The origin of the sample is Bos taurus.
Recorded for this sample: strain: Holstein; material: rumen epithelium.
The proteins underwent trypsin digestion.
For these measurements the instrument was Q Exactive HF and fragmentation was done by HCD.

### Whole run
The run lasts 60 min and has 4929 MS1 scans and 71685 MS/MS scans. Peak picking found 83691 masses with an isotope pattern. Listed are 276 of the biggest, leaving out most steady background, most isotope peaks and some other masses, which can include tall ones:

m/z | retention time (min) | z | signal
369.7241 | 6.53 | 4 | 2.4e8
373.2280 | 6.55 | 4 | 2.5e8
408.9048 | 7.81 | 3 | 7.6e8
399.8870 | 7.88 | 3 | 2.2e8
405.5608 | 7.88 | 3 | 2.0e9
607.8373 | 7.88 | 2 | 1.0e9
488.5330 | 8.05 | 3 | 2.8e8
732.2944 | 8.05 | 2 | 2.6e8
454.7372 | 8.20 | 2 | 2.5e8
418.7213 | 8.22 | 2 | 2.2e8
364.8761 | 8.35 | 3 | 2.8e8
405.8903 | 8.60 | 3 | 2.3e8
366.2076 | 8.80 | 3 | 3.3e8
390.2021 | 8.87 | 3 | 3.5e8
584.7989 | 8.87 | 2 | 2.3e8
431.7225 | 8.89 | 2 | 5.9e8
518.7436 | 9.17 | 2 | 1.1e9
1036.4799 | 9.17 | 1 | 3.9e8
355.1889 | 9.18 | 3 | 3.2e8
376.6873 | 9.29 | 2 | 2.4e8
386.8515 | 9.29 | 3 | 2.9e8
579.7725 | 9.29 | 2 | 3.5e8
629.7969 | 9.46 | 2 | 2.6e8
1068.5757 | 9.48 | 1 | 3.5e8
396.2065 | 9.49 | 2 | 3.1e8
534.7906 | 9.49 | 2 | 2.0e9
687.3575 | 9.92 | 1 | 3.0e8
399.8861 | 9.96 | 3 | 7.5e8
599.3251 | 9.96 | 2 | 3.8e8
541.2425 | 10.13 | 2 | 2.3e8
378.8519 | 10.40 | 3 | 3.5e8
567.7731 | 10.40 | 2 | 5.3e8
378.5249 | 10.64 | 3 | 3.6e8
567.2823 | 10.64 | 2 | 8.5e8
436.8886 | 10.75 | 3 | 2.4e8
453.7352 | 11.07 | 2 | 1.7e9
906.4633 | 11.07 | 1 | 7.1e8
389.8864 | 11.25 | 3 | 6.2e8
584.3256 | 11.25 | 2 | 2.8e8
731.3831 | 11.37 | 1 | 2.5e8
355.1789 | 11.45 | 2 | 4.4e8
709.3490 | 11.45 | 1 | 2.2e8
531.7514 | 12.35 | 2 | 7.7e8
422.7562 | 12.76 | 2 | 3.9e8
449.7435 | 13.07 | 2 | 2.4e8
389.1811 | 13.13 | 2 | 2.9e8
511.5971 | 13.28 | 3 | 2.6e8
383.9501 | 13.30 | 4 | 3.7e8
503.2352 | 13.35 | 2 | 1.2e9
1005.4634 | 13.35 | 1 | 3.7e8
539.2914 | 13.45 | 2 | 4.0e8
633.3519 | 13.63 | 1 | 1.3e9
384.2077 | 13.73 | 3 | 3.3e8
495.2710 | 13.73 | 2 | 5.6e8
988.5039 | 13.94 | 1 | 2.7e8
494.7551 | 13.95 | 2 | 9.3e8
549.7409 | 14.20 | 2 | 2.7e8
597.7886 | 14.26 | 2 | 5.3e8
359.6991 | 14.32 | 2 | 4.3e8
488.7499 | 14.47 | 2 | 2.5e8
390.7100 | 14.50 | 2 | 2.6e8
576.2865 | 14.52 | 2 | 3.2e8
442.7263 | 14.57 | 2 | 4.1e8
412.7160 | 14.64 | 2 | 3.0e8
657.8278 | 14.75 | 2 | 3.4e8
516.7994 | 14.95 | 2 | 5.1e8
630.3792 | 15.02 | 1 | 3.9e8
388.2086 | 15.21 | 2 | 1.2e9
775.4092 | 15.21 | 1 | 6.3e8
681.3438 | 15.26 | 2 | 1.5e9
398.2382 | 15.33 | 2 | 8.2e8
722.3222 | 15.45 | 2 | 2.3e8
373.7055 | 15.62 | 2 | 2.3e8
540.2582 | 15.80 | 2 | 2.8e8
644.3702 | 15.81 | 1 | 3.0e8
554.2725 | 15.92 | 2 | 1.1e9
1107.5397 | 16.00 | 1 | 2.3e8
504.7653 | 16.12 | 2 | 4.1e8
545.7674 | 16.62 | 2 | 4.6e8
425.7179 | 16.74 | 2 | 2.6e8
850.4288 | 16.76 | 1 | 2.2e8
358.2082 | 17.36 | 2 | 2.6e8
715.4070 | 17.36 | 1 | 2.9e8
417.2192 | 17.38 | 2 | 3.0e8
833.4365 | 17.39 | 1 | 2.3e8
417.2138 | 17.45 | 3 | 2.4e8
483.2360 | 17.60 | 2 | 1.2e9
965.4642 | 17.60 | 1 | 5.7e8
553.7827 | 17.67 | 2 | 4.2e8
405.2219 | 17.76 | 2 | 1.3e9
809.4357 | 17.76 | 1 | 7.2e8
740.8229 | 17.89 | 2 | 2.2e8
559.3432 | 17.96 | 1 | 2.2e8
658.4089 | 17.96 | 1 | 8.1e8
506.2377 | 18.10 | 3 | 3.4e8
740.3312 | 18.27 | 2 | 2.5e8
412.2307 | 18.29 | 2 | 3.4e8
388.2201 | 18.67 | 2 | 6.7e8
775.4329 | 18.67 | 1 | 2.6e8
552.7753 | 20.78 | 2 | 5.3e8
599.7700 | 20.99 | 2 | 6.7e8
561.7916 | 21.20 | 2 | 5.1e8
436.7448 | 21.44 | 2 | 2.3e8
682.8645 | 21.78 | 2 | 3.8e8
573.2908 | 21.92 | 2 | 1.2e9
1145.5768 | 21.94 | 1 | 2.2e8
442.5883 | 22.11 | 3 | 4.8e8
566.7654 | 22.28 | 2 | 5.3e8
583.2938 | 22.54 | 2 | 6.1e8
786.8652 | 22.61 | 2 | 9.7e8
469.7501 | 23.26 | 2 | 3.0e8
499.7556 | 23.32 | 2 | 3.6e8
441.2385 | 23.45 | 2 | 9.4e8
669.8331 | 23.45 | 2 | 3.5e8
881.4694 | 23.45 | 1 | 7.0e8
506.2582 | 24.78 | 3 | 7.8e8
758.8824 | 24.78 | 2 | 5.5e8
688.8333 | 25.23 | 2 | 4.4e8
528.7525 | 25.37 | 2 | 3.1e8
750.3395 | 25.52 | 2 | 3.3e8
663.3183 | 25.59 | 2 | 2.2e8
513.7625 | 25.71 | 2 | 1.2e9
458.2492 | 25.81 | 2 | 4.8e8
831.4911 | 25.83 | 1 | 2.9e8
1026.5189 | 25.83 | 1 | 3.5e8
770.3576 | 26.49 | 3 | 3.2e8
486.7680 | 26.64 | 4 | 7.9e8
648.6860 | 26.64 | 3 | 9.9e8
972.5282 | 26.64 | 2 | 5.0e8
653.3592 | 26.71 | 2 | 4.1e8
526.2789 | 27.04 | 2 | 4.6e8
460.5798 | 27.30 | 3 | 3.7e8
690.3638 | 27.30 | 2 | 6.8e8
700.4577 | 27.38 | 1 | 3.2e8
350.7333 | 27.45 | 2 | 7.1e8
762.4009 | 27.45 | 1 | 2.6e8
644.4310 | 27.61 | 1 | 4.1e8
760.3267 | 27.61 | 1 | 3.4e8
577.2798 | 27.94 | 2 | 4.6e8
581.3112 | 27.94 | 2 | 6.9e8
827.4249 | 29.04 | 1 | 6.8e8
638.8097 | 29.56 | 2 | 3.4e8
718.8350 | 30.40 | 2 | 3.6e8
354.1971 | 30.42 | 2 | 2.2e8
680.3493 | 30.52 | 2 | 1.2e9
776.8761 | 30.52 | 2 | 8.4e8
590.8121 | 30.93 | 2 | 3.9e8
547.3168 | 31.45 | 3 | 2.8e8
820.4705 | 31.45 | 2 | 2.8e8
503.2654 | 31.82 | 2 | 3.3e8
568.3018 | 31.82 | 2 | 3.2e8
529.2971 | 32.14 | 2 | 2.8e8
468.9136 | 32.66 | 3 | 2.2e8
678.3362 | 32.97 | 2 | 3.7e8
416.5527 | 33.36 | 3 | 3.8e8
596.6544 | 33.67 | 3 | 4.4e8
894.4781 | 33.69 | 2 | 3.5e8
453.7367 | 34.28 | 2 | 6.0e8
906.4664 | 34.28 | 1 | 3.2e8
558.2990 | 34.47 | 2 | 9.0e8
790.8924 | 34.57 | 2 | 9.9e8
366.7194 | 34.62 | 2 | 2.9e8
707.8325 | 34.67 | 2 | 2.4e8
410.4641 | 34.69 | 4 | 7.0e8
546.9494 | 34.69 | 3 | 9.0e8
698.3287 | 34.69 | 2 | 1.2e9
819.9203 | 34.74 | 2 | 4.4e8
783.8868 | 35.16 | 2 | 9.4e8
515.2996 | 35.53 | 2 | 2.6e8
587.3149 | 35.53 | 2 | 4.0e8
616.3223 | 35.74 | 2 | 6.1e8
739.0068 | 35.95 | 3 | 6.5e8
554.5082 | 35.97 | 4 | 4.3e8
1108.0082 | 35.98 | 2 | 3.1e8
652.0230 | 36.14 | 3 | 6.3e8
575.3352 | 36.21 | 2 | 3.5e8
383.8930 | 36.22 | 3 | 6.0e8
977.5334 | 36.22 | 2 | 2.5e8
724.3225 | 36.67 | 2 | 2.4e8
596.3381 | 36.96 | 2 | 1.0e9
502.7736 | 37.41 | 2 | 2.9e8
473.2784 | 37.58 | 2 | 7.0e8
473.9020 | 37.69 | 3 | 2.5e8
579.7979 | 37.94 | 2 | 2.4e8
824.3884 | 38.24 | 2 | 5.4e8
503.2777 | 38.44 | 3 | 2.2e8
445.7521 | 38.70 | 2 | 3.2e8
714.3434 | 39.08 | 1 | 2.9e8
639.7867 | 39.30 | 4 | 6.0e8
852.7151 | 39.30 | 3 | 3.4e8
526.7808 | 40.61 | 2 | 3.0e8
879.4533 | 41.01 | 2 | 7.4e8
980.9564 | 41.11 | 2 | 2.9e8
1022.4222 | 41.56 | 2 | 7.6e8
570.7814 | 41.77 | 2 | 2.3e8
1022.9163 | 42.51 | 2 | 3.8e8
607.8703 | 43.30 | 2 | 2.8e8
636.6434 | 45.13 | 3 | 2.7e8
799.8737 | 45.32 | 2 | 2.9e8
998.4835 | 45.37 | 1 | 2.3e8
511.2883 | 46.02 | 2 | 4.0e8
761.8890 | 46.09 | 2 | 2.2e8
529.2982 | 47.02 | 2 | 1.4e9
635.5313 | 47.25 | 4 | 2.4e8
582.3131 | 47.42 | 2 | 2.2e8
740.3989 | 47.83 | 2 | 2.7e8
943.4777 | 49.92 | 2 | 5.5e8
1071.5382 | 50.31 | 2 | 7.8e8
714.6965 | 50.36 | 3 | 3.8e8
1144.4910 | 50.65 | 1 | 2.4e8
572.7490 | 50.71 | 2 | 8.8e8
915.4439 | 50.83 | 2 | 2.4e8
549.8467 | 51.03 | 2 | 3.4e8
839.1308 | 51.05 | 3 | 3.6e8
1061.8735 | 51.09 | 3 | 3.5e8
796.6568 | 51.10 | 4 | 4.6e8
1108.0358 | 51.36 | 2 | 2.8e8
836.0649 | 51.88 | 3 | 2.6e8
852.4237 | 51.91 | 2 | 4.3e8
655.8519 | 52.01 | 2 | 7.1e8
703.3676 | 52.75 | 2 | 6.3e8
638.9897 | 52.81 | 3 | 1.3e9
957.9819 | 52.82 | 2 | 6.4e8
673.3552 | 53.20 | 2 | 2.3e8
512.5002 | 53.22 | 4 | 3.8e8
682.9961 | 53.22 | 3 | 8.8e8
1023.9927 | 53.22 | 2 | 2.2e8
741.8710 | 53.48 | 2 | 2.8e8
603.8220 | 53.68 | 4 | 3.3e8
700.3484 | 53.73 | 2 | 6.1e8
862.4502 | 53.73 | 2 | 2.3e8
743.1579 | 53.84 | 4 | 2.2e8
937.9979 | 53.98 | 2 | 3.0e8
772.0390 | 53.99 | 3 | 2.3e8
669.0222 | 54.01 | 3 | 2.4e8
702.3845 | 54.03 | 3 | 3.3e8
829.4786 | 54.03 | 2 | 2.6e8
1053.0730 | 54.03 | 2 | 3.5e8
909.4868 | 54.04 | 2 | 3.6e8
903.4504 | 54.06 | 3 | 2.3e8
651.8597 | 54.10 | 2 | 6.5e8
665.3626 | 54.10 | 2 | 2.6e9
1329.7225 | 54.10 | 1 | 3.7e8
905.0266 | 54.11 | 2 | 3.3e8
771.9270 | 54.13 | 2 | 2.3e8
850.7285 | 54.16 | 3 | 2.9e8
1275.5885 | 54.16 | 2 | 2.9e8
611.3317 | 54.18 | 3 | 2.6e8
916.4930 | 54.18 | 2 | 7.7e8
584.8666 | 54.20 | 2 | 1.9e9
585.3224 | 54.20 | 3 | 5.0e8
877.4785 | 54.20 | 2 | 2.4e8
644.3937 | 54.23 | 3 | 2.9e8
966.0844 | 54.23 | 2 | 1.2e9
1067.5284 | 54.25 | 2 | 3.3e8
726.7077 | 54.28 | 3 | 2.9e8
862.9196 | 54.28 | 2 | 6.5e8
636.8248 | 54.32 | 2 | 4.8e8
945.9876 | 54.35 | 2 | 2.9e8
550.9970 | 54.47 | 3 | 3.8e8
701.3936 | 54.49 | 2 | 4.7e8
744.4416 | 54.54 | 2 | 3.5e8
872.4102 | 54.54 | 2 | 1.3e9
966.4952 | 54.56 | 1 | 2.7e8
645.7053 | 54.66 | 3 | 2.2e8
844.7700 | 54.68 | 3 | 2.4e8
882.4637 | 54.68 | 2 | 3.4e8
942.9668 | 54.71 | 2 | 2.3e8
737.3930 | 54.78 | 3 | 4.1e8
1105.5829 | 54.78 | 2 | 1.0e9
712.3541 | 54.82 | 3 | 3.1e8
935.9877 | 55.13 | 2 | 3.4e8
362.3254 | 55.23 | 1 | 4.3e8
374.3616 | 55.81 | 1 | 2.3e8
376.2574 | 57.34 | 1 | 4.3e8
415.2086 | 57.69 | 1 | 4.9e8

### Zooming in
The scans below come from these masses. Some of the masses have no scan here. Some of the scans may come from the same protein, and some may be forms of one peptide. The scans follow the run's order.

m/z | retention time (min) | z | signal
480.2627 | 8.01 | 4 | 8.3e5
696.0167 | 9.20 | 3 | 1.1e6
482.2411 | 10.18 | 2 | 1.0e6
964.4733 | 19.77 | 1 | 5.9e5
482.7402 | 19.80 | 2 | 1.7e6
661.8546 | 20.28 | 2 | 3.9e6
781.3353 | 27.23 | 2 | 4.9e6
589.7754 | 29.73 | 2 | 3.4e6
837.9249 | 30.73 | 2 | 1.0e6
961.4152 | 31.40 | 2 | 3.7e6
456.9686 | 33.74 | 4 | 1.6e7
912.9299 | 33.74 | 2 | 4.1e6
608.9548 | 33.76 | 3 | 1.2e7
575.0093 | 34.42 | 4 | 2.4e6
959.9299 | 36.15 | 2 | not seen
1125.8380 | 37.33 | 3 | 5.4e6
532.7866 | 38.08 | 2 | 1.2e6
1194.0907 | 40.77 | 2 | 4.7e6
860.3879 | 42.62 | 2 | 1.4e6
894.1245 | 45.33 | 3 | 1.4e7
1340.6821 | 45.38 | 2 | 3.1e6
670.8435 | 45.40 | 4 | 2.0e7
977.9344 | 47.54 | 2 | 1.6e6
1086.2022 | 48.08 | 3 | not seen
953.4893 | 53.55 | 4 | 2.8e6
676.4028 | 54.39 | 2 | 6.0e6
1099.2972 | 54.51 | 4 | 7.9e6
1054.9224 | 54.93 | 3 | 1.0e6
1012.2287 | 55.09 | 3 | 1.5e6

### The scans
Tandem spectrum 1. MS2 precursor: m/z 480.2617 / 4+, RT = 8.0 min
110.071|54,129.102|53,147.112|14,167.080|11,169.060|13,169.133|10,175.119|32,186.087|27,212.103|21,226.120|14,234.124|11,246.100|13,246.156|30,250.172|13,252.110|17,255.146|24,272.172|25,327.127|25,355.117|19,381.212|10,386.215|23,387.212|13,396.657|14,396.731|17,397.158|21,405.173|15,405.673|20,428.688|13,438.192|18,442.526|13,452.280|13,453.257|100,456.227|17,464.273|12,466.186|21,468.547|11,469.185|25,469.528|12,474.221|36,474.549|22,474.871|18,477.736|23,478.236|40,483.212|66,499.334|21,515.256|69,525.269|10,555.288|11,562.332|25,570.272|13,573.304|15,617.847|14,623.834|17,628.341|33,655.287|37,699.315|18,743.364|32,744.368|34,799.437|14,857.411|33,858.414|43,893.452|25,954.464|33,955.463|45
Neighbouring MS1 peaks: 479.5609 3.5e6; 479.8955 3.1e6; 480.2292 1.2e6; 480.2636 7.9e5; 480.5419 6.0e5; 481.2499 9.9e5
Candidate: KQQSTVPQKPHQVADAR
Match confidence: 90%
Alternative assignments: none
Peak labels:
175.119: y1 +R
246.156: y2 +A
893.452: y8
623.834: y11^2+ +PQK
573.304: b5
555.288: b5-18
110.071: immonium H
Probably co-isolated: KGC(cam)HPNDIENPR, 3+, precursor 479.56. Ions: y2 272.172, y3 386.215, b4 483.212, y4 515.256, y5 628.341, y6 743.364, y7 857.411, y8 954.464

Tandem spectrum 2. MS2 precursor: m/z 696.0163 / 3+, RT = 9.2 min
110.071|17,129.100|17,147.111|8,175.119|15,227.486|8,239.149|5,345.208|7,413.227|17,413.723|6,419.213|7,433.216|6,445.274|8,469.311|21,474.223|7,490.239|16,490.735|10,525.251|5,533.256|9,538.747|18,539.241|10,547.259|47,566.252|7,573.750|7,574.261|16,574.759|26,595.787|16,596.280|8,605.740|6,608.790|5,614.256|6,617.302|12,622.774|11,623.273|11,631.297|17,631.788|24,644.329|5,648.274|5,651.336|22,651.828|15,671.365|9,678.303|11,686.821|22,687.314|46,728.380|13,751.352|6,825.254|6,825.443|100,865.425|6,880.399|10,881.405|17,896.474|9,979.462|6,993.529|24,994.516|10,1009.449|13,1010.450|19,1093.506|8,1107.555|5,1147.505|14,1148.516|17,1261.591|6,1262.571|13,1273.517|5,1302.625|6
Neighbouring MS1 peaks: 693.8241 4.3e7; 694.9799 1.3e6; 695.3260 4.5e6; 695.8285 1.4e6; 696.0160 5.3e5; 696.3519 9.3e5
Candidate: KQQQQSHNNPAPGPEGQLK
Match confidence: 99%
Alternative assignments: none
Peak labels:
147.111: y1 +K
445.274: y4 +GQL
671.365: y6 +PE
825.443: y8 +PG
413.227: y8^2+
896.474: y9 +A
993.529: y10 +P
1107.555: y11 +N
728.380: b6
865.425: b7 +H
433.216: b7^2+
979.462: b8 +N
490.239: b8^2+
1093.506: b9 +N
547.259: b9^2+
595.787: b10^2+ +P
1261.591: b11 +A
631.297: b11^2+
129.100: y1-18
239.149: b2-18
538.747: b9-17^2+
566.252: internal PGPEGQ
110.071: immonium H

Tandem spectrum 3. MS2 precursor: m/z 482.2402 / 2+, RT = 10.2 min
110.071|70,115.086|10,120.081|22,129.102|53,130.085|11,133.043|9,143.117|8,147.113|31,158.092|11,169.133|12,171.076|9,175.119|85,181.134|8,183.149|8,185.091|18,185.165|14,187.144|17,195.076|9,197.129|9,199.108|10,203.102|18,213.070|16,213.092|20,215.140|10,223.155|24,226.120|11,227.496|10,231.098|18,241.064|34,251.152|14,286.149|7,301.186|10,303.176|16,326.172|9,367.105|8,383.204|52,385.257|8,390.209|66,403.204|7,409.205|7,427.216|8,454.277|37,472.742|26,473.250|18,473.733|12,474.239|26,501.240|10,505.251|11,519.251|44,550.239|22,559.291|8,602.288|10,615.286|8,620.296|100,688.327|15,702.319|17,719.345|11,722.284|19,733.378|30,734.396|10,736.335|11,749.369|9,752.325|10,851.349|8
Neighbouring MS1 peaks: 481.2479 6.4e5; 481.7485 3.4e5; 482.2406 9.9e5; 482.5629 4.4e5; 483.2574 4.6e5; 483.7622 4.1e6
Candidate: ETITESAGR
Match confidence: 99%
Alternative assignments: none
Peak labels:
175.119: y1 +R
303.176: y3 +AG
390.209: y4 +S
519.251: y5 +E
620.296: y6 +T
733.378: y7 +I
231.098: b2 +ET
158.092: y1-17
286.149: y3-17
501.240: y5-18
602.288: y6-18
409.205: y8-17^2+
326.172: b3-18
427.216: b4-18
203.102: a2

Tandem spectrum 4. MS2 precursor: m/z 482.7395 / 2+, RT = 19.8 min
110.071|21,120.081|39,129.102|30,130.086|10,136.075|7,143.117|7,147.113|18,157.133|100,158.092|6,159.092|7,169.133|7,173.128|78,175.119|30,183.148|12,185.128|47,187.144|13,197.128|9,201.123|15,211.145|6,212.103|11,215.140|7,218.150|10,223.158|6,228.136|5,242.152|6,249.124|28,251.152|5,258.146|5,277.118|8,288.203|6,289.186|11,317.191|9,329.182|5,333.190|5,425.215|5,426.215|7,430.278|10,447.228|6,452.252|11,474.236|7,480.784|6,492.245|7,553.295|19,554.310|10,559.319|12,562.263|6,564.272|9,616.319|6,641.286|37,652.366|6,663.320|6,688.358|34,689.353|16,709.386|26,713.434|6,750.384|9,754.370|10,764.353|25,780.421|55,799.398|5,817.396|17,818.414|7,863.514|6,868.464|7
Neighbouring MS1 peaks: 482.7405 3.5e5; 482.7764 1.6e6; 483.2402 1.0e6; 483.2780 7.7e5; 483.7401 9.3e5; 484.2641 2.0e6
Candidate: FEEELAAR
Match confidence: 95%
Alternative assignments: none
Peak labels:
175.119: y1 +R
317.191: y3 +AA
430.278: y4 +L
559.319: y5 +E
688.358: y6 +E
817.396: y7 +E
277.118: b2 +FE
158.092: y1-17
799.398: y7-18
249.124: a2
474.236: precursor-17^2+
120.081: immonium F

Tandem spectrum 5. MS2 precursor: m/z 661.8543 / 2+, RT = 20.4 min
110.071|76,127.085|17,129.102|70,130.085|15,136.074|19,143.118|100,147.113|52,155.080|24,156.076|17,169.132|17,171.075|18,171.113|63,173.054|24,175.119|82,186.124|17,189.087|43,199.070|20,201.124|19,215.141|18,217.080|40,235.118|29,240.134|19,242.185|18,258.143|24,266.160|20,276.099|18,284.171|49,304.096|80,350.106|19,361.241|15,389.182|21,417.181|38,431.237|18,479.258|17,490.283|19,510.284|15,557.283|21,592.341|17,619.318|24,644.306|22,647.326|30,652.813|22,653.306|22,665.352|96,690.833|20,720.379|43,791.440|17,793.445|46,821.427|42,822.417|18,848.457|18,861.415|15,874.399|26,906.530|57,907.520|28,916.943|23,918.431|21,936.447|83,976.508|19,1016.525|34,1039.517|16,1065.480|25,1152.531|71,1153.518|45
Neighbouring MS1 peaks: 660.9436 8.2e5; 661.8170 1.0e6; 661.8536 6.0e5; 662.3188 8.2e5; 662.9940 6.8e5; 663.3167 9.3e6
Candidate: N(deam)GMILKPHFHK
Match confidence: 95%
Alternative assignments: none
Peak labels:
147.113: y1 +K
284.171: y2 +H
431.237: y3 +F
665.352: y5 +PH
793.445: y6 +K
906.530: y7 +L
173.054: b2 +N(deam)G
304.096: b3 +M
417.181: b4 +I
129.102: y1-18
130.085: y1-17
266.160: y2-18
276.099: a3
389.182: a4
510.284: internal KPHF
110.071: immonium H

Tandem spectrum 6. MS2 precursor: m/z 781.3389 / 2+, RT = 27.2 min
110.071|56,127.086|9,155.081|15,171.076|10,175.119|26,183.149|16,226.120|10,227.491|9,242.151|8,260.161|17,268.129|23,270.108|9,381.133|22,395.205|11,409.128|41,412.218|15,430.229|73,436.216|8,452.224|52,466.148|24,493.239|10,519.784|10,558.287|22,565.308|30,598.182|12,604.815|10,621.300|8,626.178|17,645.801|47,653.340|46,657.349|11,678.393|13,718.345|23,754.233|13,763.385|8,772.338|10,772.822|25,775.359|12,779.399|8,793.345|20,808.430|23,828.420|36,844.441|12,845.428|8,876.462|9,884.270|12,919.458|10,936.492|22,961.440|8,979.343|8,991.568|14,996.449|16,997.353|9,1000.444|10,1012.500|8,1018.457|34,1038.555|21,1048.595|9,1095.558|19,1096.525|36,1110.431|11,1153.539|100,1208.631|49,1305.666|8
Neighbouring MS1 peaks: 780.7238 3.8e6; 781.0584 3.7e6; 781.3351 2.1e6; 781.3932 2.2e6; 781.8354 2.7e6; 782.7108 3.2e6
Candidate: unidentified

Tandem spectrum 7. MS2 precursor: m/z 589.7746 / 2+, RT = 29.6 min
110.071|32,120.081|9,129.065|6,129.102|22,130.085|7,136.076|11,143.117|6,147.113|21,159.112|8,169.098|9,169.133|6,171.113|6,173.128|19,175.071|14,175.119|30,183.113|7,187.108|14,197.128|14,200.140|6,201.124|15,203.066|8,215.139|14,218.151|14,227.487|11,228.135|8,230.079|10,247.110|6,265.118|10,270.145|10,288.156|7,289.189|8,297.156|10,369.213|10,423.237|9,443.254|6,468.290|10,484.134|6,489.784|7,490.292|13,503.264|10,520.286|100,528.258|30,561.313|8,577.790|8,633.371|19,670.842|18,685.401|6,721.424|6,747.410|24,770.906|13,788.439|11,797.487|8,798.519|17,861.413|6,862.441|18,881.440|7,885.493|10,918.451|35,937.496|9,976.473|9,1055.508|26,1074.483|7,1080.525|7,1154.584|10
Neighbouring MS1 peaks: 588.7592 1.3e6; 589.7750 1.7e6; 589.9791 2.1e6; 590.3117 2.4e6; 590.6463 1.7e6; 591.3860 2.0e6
Candidate: DSNDNLPTFR
Match confidence: 99%
Alternative assignments: none
Peak labels:
175.119: y1 +R
423.237: y3 +TF
520.286: y4 +P
633.371: y5 +L
747.410: y6 +N
862.441: y7 +D
203.066: b2 +DS
503.264: y4-17
175.071: a2
120.081: immonium F
Probably co-isolated: AGVSISVVHGNLSEEAAK, 3+, precursor 589.98. Ions: b2 129.065, y1 147.113, y2 218.151, b3 228.135, y3 289.189, y9 918.451, y10 1055.508, y11 1154.584

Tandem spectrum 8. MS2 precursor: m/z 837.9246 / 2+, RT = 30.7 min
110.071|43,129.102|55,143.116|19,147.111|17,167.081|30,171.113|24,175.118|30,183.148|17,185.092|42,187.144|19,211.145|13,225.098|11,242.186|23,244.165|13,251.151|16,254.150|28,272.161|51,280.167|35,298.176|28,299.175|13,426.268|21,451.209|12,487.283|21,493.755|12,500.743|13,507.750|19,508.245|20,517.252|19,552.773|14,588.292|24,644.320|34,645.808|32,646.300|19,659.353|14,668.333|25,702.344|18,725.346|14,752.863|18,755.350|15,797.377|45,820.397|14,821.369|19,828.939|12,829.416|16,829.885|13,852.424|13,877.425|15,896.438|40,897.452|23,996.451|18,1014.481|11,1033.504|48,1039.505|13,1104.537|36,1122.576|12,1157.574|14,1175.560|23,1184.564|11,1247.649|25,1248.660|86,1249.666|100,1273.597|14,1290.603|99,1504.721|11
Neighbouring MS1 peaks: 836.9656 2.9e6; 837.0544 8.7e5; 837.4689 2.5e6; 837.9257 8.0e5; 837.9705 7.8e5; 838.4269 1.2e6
Candidate: GITIN(deam)AAHVEYSTAAR
Match confidence: 99%
Alternative assignments: none
Peak labels:
175.118: y1 +R
668.333: y6
797.377: y7 +E
896.438: y8 +V
1033.504: y9 +H
517.252: y9^2+
1104.537: y10 +A
552.773: y10^2+
1175.560: y11 +A
588.292: y11^2+
1290.603: y12 +N(deam)
645.808: y12^2+
702.344: y13^2+ +I
1504.721: y14 +T
752.863: y14^2+
171.113: b2 +GI
272.161: b3 +T
508.245: y9-18^2+
1157.574: y11-18
254.150: b3-18
143.116: a2
244.165: a3
829.416: precursor-17^2+
110.071: immonium H

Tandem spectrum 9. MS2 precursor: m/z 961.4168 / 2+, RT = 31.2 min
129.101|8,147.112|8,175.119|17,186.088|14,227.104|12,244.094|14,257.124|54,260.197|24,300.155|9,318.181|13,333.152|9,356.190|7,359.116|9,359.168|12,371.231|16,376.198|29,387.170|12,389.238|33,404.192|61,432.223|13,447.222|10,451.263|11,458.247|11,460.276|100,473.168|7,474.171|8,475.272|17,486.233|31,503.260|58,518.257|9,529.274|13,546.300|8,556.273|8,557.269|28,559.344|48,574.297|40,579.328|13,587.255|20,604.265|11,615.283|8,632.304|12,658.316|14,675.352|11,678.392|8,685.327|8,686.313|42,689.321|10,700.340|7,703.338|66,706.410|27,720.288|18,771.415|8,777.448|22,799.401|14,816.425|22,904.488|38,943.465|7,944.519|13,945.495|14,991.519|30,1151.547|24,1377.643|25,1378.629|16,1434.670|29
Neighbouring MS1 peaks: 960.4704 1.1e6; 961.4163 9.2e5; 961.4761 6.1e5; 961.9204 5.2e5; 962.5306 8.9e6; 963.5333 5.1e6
Candidate: DQDEGPEC(cam)SPEVQYIR
Match confidence: 99%
Alternative assignments: none
Peak labels:
175.119: y1 +R
451.263: y3 +YI
579.328: y4 +Q
678.392: y5 +V
904.488: y7 +PE
991.519: y8 +S
1151.547: y9 +C(cam)
1377.643: y11 +PE
689.321: y11^2+
1434.670: y12 +G
244.094: b2 +DQ
359.116: b3 +D

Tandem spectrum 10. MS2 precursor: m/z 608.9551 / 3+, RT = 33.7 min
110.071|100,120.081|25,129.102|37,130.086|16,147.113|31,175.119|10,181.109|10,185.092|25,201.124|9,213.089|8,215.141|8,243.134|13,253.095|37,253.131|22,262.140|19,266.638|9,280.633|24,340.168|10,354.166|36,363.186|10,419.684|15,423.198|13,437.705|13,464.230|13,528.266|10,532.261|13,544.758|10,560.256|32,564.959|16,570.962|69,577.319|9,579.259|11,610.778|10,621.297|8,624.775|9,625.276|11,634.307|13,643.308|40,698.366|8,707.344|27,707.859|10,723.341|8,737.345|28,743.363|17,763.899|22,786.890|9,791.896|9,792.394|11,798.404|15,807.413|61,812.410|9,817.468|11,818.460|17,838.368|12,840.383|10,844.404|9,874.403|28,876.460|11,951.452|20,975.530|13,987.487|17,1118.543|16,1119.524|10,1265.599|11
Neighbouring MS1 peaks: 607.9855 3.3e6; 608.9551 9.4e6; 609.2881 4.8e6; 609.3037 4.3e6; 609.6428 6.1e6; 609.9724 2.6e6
Candidate: HDLGHFMLHC(cam)LTTDK
Match confidence: 99%
Alternative assignments: none
Peak labels:
147.113: y1 +K
262.140: y2 +D
363.186: y3 +T
464.230: y4 +T
577.319: y5 +L
737.345: y6 +C(cam)
874.403: y7 +H
437.705: y7^2+
987.487: y8 +L
1118.543: y9 +M
1265.599: y10 +F
786.890: y13^2+ +LGH
844.404: y14^2+ +D
253.095: b2 +HD
423.198: b4 +LG
560.256: b5 +H
280.633: b5^2+
354.166: b6^2+ +F
838.368: b7 +M
419.684: b7^2+
951.452: b8 +L
544.758: b9^2+ +H
624.775: b10^2+ +C(cam)
129.102: y1-18
130.086: y1-17
532.261: a5
215.141: internal LT
110.071: immonium H
120.081: immonium F
625.276: b10^2+ 13C

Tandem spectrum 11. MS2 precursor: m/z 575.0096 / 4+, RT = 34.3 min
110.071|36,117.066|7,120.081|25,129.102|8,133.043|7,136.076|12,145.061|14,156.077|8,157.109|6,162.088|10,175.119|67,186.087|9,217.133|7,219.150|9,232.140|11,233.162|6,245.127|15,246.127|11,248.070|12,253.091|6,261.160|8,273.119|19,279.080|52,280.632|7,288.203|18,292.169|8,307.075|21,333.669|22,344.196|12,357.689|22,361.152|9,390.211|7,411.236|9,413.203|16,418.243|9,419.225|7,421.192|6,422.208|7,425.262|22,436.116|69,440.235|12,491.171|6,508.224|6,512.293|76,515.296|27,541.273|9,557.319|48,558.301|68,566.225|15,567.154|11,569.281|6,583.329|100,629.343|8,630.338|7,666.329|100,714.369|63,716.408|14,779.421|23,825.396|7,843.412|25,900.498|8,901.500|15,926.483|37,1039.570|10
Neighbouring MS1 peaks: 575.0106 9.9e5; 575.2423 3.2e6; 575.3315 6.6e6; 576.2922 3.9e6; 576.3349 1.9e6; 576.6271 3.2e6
Candidate: no peptide assigned

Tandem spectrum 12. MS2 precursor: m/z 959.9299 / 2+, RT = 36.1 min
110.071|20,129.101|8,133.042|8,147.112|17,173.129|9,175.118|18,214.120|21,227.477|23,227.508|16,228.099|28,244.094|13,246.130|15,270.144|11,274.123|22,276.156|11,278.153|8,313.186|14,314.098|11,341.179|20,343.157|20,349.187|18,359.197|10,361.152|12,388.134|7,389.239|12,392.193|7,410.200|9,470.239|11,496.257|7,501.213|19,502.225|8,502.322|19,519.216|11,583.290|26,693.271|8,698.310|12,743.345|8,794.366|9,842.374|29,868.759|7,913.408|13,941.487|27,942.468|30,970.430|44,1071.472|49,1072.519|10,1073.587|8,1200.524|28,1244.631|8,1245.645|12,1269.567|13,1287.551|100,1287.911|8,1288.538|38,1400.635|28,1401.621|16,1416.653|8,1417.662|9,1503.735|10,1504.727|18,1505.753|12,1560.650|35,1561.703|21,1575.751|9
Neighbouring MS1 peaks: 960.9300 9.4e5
Candidate: ASSIC(cam)ISETGAGSDSFAMK
Match confidence: 99%
Alternative assignments: none
Peak labels:
147.112: y1 +K
278.153: y2 +M
349.187: y3 +A
496.257: y4 +F
583.290: y5 +S
698.310: y6 +D
842.374: y8 +GS
913.408: y9 +A
970.430: y10 +G
1071.472: y11 +T
1200.524: y12 +E
1287.551: y13 +S
1400.635: y14 +I
1560.650: y15 +C(cam)
359.197: b4
519.216: b5 +C(cam)
129.101: y1-18
228.099: b3-18
341.179: b4-18
501.213: b5-18
274.123: internal IC(cam)
361.152: internal SIC(cam)
133.042: immonium C(cam)

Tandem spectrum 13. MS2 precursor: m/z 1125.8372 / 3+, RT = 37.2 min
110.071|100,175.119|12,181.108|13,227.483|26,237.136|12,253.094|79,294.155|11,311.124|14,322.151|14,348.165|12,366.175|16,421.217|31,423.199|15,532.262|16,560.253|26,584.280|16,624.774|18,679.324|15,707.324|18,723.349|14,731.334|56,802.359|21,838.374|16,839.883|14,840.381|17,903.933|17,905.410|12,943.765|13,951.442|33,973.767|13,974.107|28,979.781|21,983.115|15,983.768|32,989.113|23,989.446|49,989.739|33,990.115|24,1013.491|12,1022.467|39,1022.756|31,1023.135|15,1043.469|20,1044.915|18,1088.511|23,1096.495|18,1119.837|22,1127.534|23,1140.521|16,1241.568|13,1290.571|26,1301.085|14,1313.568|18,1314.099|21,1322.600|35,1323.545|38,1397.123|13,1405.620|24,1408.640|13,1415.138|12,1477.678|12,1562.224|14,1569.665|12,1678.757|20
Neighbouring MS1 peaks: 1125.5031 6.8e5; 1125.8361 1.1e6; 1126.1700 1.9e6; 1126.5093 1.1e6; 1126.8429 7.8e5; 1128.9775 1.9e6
Candidate: HDLGHFMLHC(cam)LTTDKYDGHTTYPSHVYE via the M+1 peak
Match confidence: 99%
Alternative assignments: none
Peak labels:
311.124: y2 +YE
731.334: y6
1096.495: y9 +TTY
1290.571: y11 +GH
1405.620: y12 +D
253.094: b2 +HD
366.175: b3 +L
423.199: b4 +G
560.253: b5 +H
707.324: b6 +F
838.374: b7 +M
951.442: b8 +L
1088.511: b9 +H
624.774: b10^2+ +C(cam)
1678.757: b14
839.883: b14^2+
903.933: b15^2+ +K
1322.600: b22^2+
840.381: y14-17^2+
348.165: b3-18
1313.568: b22-18^2+
1314.099: b22-17^2+
532.262: a5
1119.837: precursor-17^3+
237.136: internal HV
322.151: internal PSH
421.217: internal PSHV
584.280: internal PSHVY
110.071: immonium H

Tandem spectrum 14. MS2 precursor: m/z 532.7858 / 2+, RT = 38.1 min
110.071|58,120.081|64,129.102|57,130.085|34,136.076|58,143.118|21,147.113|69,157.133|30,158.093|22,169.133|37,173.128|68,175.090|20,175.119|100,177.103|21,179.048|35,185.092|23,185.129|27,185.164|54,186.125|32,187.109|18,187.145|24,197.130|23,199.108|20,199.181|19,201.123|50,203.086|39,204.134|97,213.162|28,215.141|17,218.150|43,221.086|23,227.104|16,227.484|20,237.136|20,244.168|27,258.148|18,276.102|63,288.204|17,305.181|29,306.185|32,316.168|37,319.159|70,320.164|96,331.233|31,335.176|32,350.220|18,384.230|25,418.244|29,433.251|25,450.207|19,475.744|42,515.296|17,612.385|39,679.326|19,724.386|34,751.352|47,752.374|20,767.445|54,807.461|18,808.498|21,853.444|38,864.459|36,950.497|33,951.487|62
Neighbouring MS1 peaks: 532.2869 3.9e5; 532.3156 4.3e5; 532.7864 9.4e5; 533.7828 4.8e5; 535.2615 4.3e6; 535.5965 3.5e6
Candidate: ISLSTLDMGK
Match confidence: 99%
Alternative assignments: none
Peak labels:
147.113: y1 +K
204.134: y2 +G
335.176: y3 +M
450.207: y4 +D
751.352: y7 +STL
864.459: y8 +L
951.487: y9 +S
201.123: b2 +IS
129.102: y1-18
130.085: y1-17
186.125: y2-18
187.109: y2-17
173.128: a2

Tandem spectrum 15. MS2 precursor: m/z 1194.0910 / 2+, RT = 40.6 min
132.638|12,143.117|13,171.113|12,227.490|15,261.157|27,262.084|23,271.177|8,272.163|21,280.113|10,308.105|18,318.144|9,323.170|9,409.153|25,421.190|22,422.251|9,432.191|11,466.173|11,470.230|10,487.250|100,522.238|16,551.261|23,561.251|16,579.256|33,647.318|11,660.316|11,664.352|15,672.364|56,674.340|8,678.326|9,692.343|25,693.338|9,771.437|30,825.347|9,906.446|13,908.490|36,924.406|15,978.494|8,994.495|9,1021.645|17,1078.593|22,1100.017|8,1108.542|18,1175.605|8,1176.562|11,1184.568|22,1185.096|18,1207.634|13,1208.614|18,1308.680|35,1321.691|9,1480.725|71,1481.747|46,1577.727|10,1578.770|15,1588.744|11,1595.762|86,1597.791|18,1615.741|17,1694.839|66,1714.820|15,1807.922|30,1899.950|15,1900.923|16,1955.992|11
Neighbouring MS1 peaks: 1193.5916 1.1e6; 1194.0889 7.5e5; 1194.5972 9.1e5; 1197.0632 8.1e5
Candidate: GITC(cam)FLVDGDTEGLHVGKPENK via the M+1 peak
Match confidence: 99%
Alternative assignments: none
Peak labels:
261.157: y2 +NK
487.250: y4 +PE
672.364: y6 +GK
771.437: y7 +V
908.490: y8 +H
1078.593: y10 +GL
1207.634: y11 +E
1308.680: y12 +T
1480.725: y14 +GD
1595.762: y15 +D
1694.839: y16 +V
1807.922: y17 +L
1108.542: y20^2+ +TC(cam)F
171.113: b2 +GI
272.163: b3 +T
432.191: b4 +C(cam)
579.256: b5 +F
692.343: b6 +L
906.446: b8 +VD
1615.741: b15
1714.820: b16 +V
1899.950: b18 +GK
470.230: y4-17
1577.727: y15-18
1578.770: y15-17
1100.017: y20-17^2+
561.251: b5-18
674.340: b6-18
143.117: a2
551.261: a5
664.352: a6
1184.568: precursor-18^2+
1185.096: precursor-17^2+
262.084: internal TC(cam)
280.113: internal C(cam)F-28
308.105: internal C(cam)F
409.153: internal TC(cam)F
421.190: internal C(cam)FL
422.251: internal HVGK
522.238: internal ITC(cam)F

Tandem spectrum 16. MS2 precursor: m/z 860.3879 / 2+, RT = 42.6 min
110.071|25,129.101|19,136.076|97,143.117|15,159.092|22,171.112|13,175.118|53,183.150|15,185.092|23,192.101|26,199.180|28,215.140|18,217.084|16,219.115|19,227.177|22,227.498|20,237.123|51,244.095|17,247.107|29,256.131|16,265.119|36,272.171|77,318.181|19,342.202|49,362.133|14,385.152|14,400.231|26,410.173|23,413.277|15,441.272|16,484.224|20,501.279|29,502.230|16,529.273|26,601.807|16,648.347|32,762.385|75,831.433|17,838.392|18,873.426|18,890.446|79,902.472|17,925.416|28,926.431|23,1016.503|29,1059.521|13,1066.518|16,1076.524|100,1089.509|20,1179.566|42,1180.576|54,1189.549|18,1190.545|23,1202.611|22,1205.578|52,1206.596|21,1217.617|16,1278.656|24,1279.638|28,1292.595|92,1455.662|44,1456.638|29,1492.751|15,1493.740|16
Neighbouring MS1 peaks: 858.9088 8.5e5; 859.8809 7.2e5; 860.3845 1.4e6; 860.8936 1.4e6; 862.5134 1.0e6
Candidate: YTYSEWQNFTQPR
Match confidence: 99%
Alternative assignments: none
Peak labels:
175.118: y1 +R
272.171: y2 +P
400.231: y3 +Q
501.279: y4 +T
648.347: y5 +F
762.385: y6 +N
890.446: y7 +Q
1076.524: y8 +W
1205.578: y9 +E
1292.595: y10 +S
1455.662: y11 +Y
265.119: b2 +YT
873.426: y7-17
247.107: b2-18
410.173: b3-18
237.123: a2
217.084: internal SE
136.076: immonium Y
159.092: immonium W

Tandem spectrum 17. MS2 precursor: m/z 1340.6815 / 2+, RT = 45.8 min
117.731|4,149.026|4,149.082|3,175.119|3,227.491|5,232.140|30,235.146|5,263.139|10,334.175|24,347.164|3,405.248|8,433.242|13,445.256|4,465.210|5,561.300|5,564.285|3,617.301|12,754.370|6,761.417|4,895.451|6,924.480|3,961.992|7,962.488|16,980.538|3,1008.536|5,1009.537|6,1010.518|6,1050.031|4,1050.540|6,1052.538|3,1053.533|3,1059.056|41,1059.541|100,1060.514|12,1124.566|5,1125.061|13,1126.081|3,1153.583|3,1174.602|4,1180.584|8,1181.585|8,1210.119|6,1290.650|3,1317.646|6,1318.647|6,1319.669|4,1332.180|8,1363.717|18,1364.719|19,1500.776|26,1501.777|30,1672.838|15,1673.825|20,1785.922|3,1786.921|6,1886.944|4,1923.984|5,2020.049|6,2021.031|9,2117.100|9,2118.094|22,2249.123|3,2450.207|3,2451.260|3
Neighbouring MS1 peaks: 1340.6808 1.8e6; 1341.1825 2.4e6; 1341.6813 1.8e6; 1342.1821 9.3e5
Candidate: YVAVMPPHIGDHPLTGAYTVTLDGR
Match confidence: 99%
Alternative assignments: none
Peak labels:
175.119: y1 +R
232.140: y2 +G
347.164: y3 +D
561.300: y5 +TL
761.417: y7 +TV
924.480: y8 +Y
1052.538: y10 +GA
1153.583: y11 +T
1363.717: y13 +PL
1500.776: y14 +H
1672.838: y16 +GD
1785.922: y17 +I
961.992: y18^2+ +H
2020.049: y19 +P
1010.518: y19^2+
2117.100: y20 +P
1059.056: y20^2+
1124.566: y21^2+ +M
263.139: b2 +YV
334.175: b3 +A
433.242: b4 +V
564.285: b5 +M
895.451: b8 +PPH
1008.536: b9 +I
1180.584: b11 +GD
1317.646: b12 +H
1050.031: y20-18^2+
1050.540: y20-17^2+
235.146: a2
405.248: a4
980.538: a9
1332.180: precursor-17^2+
445.256: internal PPHI
617.301: internal PPHIGD
962.488: y18^2+ 13C
1009.537: b9 13C
1053.533: y10 13C
1181.585: b11 13C
1318.647: b12 13C
1364.719: y13 13C
1501.777: y14 13C
1786.921: y17 13C
2118.094: y20 13C

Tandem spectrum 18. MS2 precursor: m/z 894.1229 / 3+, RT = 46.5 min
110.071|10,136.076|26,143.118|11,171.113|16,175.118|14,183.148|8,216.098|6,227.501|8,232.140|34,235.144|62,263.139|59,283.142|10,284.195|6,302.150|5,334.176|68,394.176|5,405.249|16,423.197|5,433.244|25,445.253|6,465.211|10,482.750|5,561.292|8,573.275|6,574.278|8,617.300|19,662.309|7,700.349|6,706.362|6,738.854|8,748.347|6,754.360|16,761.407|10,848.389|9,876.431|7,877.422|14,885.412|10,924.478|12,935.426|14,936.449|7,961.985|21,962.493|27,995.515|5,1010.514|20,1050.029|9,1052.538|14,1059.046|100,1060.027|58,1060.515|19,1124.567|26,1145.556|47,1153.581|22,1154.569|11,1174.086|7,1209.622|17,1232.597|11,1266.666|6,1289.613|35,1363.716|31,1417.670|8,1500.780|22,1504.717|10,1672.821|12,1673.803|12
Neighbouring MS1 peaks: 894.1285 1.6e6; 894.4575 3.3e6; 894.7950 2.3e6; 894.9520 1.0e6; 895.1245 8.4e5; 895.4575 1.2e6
The same neutral mass as scan 17, at another charge. The peaks in common include that scan's y11, y13, y14, y16, y18^2+, y19^2+, y20^2+ and y21^2+.
Candidate: YVAVMPPHIGDHPLTGAYTVTLDGR
Match confidence: 99%
Alternative assignments: none
Peak labels:
175.118: y1 +R
232.140: y2 +G
561.292: y5 +TLD
761.407: y7 +TV
924.478: y8 +Y
995.515: y9 +A
1052.538: y10 +G
1153.581: y11 +T
1266.666: y12 +L
1363.716: y13 +P
1500.780: y14 +H
1672.821: y16 +GD
961.985: y18^2+ +HI
1010.514: y19^2+ +P
1059.046: y20^2+ +P
1124.567: y21^2+ +M
1174.086: y22^2+ +V
1209.622: y23^2+ +A
263.139: b2 +YV
334.176: b3 +A
433.244: b4 +V
1050.029: y20-18^2+
235.144: a2
405.249: a4
143.118: internal VA-28
171.113: internal VA
302.150: internal AVM
423.197: internal HIGD
445.253: internal PPHI
617.300: internal PPHIGD
110.071: immonium H
136.076: immonium Y
962.493: y18^2+ 13C

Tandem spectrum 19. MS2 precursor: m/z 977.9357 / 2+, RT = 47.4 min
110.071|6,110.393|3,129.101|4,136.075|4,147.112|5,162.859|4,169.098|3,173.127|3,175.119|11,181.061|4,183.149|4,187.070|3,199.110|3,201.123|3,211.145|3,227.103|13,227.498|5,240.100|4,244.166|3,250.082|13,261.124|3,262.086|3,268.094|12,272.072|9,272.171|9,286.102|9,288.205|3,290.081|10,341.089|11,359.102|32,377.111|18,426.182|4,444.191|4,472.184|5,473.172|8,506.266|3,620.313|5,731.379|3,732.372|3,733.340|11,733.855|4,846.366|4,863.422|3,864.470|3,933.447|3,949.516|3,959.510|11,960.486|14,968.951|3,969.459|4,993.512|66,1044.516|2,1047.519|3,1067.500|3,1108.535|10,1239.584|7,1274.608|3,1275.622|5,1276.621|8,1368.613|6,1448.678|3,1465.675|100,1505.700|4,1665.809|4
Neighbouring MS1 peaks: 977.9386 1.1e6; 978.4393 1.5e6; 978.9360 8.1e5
Candidate: EC(cam)SIPEMDPYLNAYPR
Match confidence: 99%
Alternative assignments: none
Peak labels:
175.119: y1 +R
272.171: y2 +P
506.266: y4 +AY
620.313: y5 +N
993.512: y8 +PYL
1108.535: y9 +D
1239.584: y10 +M
1368.613: y11 +E
1465.675: y12 +P
733.340: y12^2+
290.081: b2 +EC(cam)
377.111: b3 +S
272.072: b2-18
359.102: b3-18
472.184: b4-18
262.086: a2
173.127: internal SI-28
183.149: internal IP-28
201.123: internal SI
211.145: internal IP
227.103: internal PE
261.124: internal PY
473.172: internal PEMD
136.075: immonium Y

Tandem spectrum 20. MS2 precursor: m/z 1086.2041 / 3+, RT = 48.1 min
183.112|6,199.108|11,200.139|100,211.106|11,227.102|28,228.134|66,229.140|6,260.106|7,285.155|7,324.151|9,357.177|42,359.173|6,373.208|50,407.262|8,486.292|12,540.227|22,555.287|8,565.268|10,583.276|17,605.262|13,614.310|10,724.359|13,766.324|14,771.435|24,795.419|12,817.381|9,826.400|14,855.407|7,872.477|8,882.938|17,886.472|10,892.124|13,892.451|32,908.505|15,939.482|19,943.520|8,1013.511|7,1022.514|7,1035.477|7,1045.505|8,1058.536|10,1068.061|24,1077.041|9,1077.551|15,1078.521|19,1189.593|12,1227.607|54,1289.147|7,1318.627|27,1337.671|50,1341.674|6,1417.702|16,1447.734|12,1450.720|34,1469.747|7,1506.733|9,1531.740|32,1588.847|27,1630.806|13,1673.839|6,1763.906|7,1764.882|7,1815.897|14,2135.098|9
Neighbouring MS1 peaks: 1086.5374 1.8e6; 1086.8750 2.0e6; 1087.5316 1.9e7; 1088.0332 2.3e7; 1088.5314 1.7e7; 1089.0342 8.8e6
Candidate: NIEPEPPESEPPTKLEELPEDEASLLPEK
Match confidence: 90%
Alternative assignments: none
Peak labels:
373.208: y3 +PEK
486.292: y4 +L
1227.607: y11
614.310: y11^2+
1469.747: y13 +EL
2135.098: y19
1068.061: y19^2+
1289.147: y23^2+
1337.671: y24^2+ +P
1450.720: y26^2+ +PE
228.134: b2 +NI
357.177: b3 +E
583.276: b5 +PE
1506.733: y27-17^2+
211.106: b2-17
565.268: b5-18
200.139: a2
199.108: internal PT
227.102: internal EP
540.227: internal PPESE
229.140: b2 13C

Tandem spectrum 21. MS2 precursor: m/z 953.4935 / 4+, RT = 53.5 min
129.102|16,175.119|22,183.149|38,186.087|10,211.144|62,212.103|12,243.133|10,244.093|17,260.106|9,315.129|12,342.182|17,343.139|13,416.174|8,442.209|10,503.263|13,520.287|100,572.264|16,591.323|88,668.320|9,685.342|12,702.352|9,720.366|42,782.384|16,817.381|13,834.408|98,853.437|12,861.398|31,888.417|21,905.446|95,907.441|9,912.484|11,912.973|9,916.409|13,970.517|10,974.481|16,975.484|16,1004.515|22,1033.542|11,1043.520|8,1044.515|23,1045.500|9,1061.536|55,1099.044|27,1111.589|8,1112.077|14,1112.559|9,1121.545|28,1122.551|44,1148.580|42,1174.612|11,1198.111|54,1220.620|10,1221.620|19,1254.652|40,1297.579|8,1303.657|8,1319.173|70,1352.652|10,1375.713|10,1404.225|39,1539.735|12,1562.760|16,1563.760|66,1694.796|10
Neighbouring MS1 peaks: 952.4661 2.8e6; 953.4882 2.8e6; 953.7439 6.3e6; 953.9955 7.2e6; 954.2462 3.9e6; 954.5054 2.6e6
Candidate: ATNEGVLSVVKPLDYEESHQVVLEIGVANEAPFTR
Match confidence: 99%
Alternative assignments: none
Peak labels:
175.119: y1 +R
520.287: y4 +PFT
591.323: y5 +A
720.366: y6 +E
834.408: y7 +N
905.446: y8 +A
1004.515: y9 +V
1061.536: y10 +G
1174.612: y11 +I
1303.657: y12 +E
416.174: b4
572.264: b6 +GV
970.517: b10
1099.044: b20^2+
1148.580: b21^2+ +V
1198.111: b22^2+ +V
1254.652: b23^2+ +L
1319.173: b24^2+ +E
1375.713: b25^2+ +I
1404.225: b26^2+ +G
503.263: y4-17
702.352: y6-18
817.381: y7-17
888.417: y8-17
1043.520: y10-18
1044.515: y10-17
668.320: b7-17
853.437: b9-18
183.149: internal PL-28
186.087: internal AN
211.144: internal PL
243.133: internal LE
244.093: internal NE
315.129: internal ANE

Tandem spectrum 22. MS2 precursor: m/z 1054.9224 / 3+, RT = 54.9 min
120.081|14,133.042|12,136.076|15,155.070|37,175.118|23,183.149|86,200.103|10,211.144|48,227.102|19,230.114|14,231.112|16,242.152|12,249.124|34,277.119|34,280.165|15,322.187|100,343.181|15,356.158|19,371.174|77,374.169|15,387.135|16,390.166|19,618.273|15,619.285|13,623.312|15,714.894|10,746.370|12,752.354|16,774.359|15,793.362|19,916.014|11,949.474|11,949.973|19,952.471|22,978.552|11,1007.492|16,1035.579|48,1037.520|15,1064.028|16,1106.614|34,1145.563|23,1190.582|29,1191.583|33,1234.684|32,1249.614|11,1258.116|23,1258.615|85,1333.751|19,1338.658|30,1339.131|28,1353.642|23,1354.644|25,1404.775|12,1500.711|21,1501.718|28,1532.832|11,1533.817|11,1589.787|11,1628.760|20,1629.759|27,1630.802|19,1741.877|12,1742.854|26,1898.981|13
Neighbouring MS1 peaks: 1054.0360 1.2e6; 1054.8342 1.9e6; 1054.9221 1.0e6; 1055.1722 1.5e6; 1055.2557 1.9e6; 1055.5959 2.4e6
Candidate: KIALFGATGNTGLTTLAQAVQAGYEVTVLVR
Match confidence: 90%
Alternative assignments: none
Peak labels:
175.118: y1 +R
978.552: y8
1035.579: y9 +G
1106.614: y10 +A
1234.684: y11 +Q
1333.751: y12 +V
1404.775: y13 +A
1532.832: y14 +Q
714.894: b15-18^2+
120.081: immonium F
136.076: immonium Y
Probably co-isolated: EFPIC(cam)PEYLDGVIQFYHTTVESVDFR, 3+, precursor 1054.50. Ions: b2 277.119, y2 322.187, b3 374.169, y5 623.312, y6 752.354, y8 952.471, y11 1353.642, y12 1500.711, y13 1628.760

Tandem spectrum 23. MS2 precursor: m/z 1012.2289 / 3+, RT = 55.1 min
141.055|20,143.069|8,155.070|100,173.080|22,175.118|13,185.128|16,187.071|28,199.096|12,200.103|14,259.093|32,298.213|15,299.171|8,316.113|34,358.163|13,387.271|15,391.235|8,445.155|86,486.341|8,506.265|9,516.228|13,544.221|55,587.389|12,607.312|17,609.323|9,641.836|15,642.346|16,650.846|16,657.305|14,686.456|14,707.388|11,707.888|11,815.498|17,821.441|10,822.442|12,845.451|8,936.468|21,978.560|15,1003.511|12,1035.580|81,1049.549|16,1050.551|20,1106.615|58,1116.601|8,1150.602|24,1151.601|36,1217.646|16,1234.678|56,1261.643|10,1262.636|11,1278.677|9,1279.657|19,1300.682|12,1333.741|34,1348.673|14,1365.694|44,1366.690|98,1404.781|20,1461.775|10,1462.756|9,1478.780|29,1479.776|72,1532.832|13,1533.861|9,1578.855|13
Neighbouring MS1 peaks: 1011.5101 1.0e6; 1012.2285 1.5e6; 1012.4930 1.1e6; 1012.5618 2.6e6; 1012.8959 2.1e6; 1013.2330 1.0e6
Against scan 22, the neutral mass is about 128.08 Da lighter. The peaks in common include scan 22's y1, y8, y9, y10, y11, y12, y13 and y14.
Candidate: IALFGATGNTGLTTLAQAVQAGYEVTVLVR
Match confidence: 99%
Alternative assignments: none
Peak labels:
175.118: y1 +R
387.271: y3 +LV
486.341: y4 +V
587.389: y5 +T
686.456: y6 +V
815.498: y7 +E
978.560: y8 +Y
1035.580: y9 +G
1106.615: y10 +A
1234.678: y11 +Q
1333.741: y12 +V
1404.781: y13 +A
1532.832: y14 +Q
185.128: b2 +IA
298.213: b3 +L
845.451: b9
1003.511: b11 +TG
1116.601: b12 +L
1217.646: b13 +T
609.323: y11-17^2+
1300.682: b14-18
299.171: internal QAV
Probably co-isolated: DAEEVISQTIDTITDMIK, 2+, precursor 1011.50. Ions: b2 187.071, b3 316.113, y3 391.235, b4 445.155, y4 506.265, b5 544.221, y5 607.312, b6 657.305, y7 821.441, y8 936.468, y9 1049.549, y10 1150.602, y12 1365.694, y13 1478.780

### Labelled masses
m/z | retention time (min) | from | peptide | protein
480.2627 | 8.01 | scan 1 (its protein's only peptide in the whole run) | KQQSTVPQKPHQVADAR | POLDIP3 (rests on one peptide)
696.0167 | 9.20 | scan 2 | KQQQQSHNNPAPGPEGQLK | NUCB1
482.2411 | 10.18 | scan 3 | ETITESAGR | TMCO1
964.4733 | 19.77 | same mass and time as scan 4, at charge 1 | FEEELAAR | NUCB1
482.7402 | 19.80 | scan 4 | FEEELAAR | NUCB1
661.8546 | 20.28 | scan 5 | N(deam)GMILKPHFHK | RPL13
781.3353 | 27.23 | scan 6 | not assigned | -
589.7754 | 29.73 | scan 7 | DSNDNLPTFR | DSC3
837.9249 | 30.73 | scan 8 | GITIN(deam)AAHVEYSTAAR | TUFM
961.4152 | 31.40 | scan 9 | DQDEGPEC(cam)SPEVQYIR | DSC3
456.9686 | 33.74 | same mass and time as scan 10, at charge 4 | HDLGHFMLHC(cam)LTTDK | BLVRB
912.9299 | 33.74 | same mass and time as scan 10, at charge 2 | HDLGHFMLHC(cam)LTTDK | BLVRB
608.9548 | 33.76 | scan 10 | HDLGHFMLHC(cam)LTTDK | BLVRB
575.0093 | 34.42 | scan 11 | not assigned | -
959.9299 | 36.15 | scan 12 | ASSIC(cam)ISETGAGSDSFAMK | ACADSB
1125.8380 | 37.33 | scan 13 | HDLGHFMLHC(cam)LTTDKYDGHTTYPSHVYE via the M+1 peak | BLVRB
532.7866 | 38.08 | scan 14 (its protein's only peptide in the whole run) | ISLSTLDMGK | COQ4 (rests on one peptide)
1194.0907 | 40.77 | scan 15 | GITC(cam)FLVDGDTEGLHVGKPENK via the M+1 peak | ACADSB
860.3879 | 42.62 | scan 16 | YTYSEWQNFTQPR | DSC3
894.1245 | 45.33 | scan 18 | YVAVMPPHIGDHPLTGAYTVTLDGR | BLVRB
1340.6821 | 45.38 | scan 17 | YVAVMPPHIGDHPLTGAYTVTLDGR | BLVRB
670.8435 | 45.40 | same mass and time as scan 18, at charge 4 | YVAVMPPHIGDHPLTGAYTVTLDGR | BLVRB
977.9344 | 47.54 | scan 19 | EC(cam)SIPEMDPYLNAYPR | CFH
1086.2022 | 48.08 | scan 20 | NIEPEPPESEPPTKLEELPEDEASLLPEK | TMEM79
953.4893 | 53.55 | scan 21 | ATNEGVLSVVKPLDYEESHQVVLEIGVANEAPFTR | DSC3
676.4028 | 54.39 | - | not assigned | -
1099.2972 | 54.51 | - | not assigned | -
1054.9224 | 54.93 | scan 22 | KIALFGATGNTGLTTLAQAVQAGYEVTVLVR | BLVRB
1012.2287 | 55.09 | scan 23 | IALFGATGNTGLTTLAQAVQAGYEVTVLVR | BLVRB

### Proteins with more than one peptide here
- Scans 2 and 4: 2 peptides of Nucleobindin-1 (NUCB1, Q0P569). These scans cover residues 364-371 and 414-432 of its 474 residues.
- Scans 7, 9, 16 and 21: 4 peptides of Desmocollin-3 (DSC3, Q28060). These scans cover residues 346-355, 410-444, 464-479 and 816-828 of its 896 residues.
- Scans 10, 13, 17, 18, 22 and 23: 5 peptides of Flavin reductase (NADPH) (BLVRB, P52556). These scans cover residues 5-35, 146-170 and 179-206 of its 206 residues.
- Scans 12 and 15: 2 peptides of Short/branched chain specific acyl-CoA dehydrogenase, mitochondrial (ACADSB, Q5EAD4). These scans cover residues 171-189 and 231-252 of its 432 residues.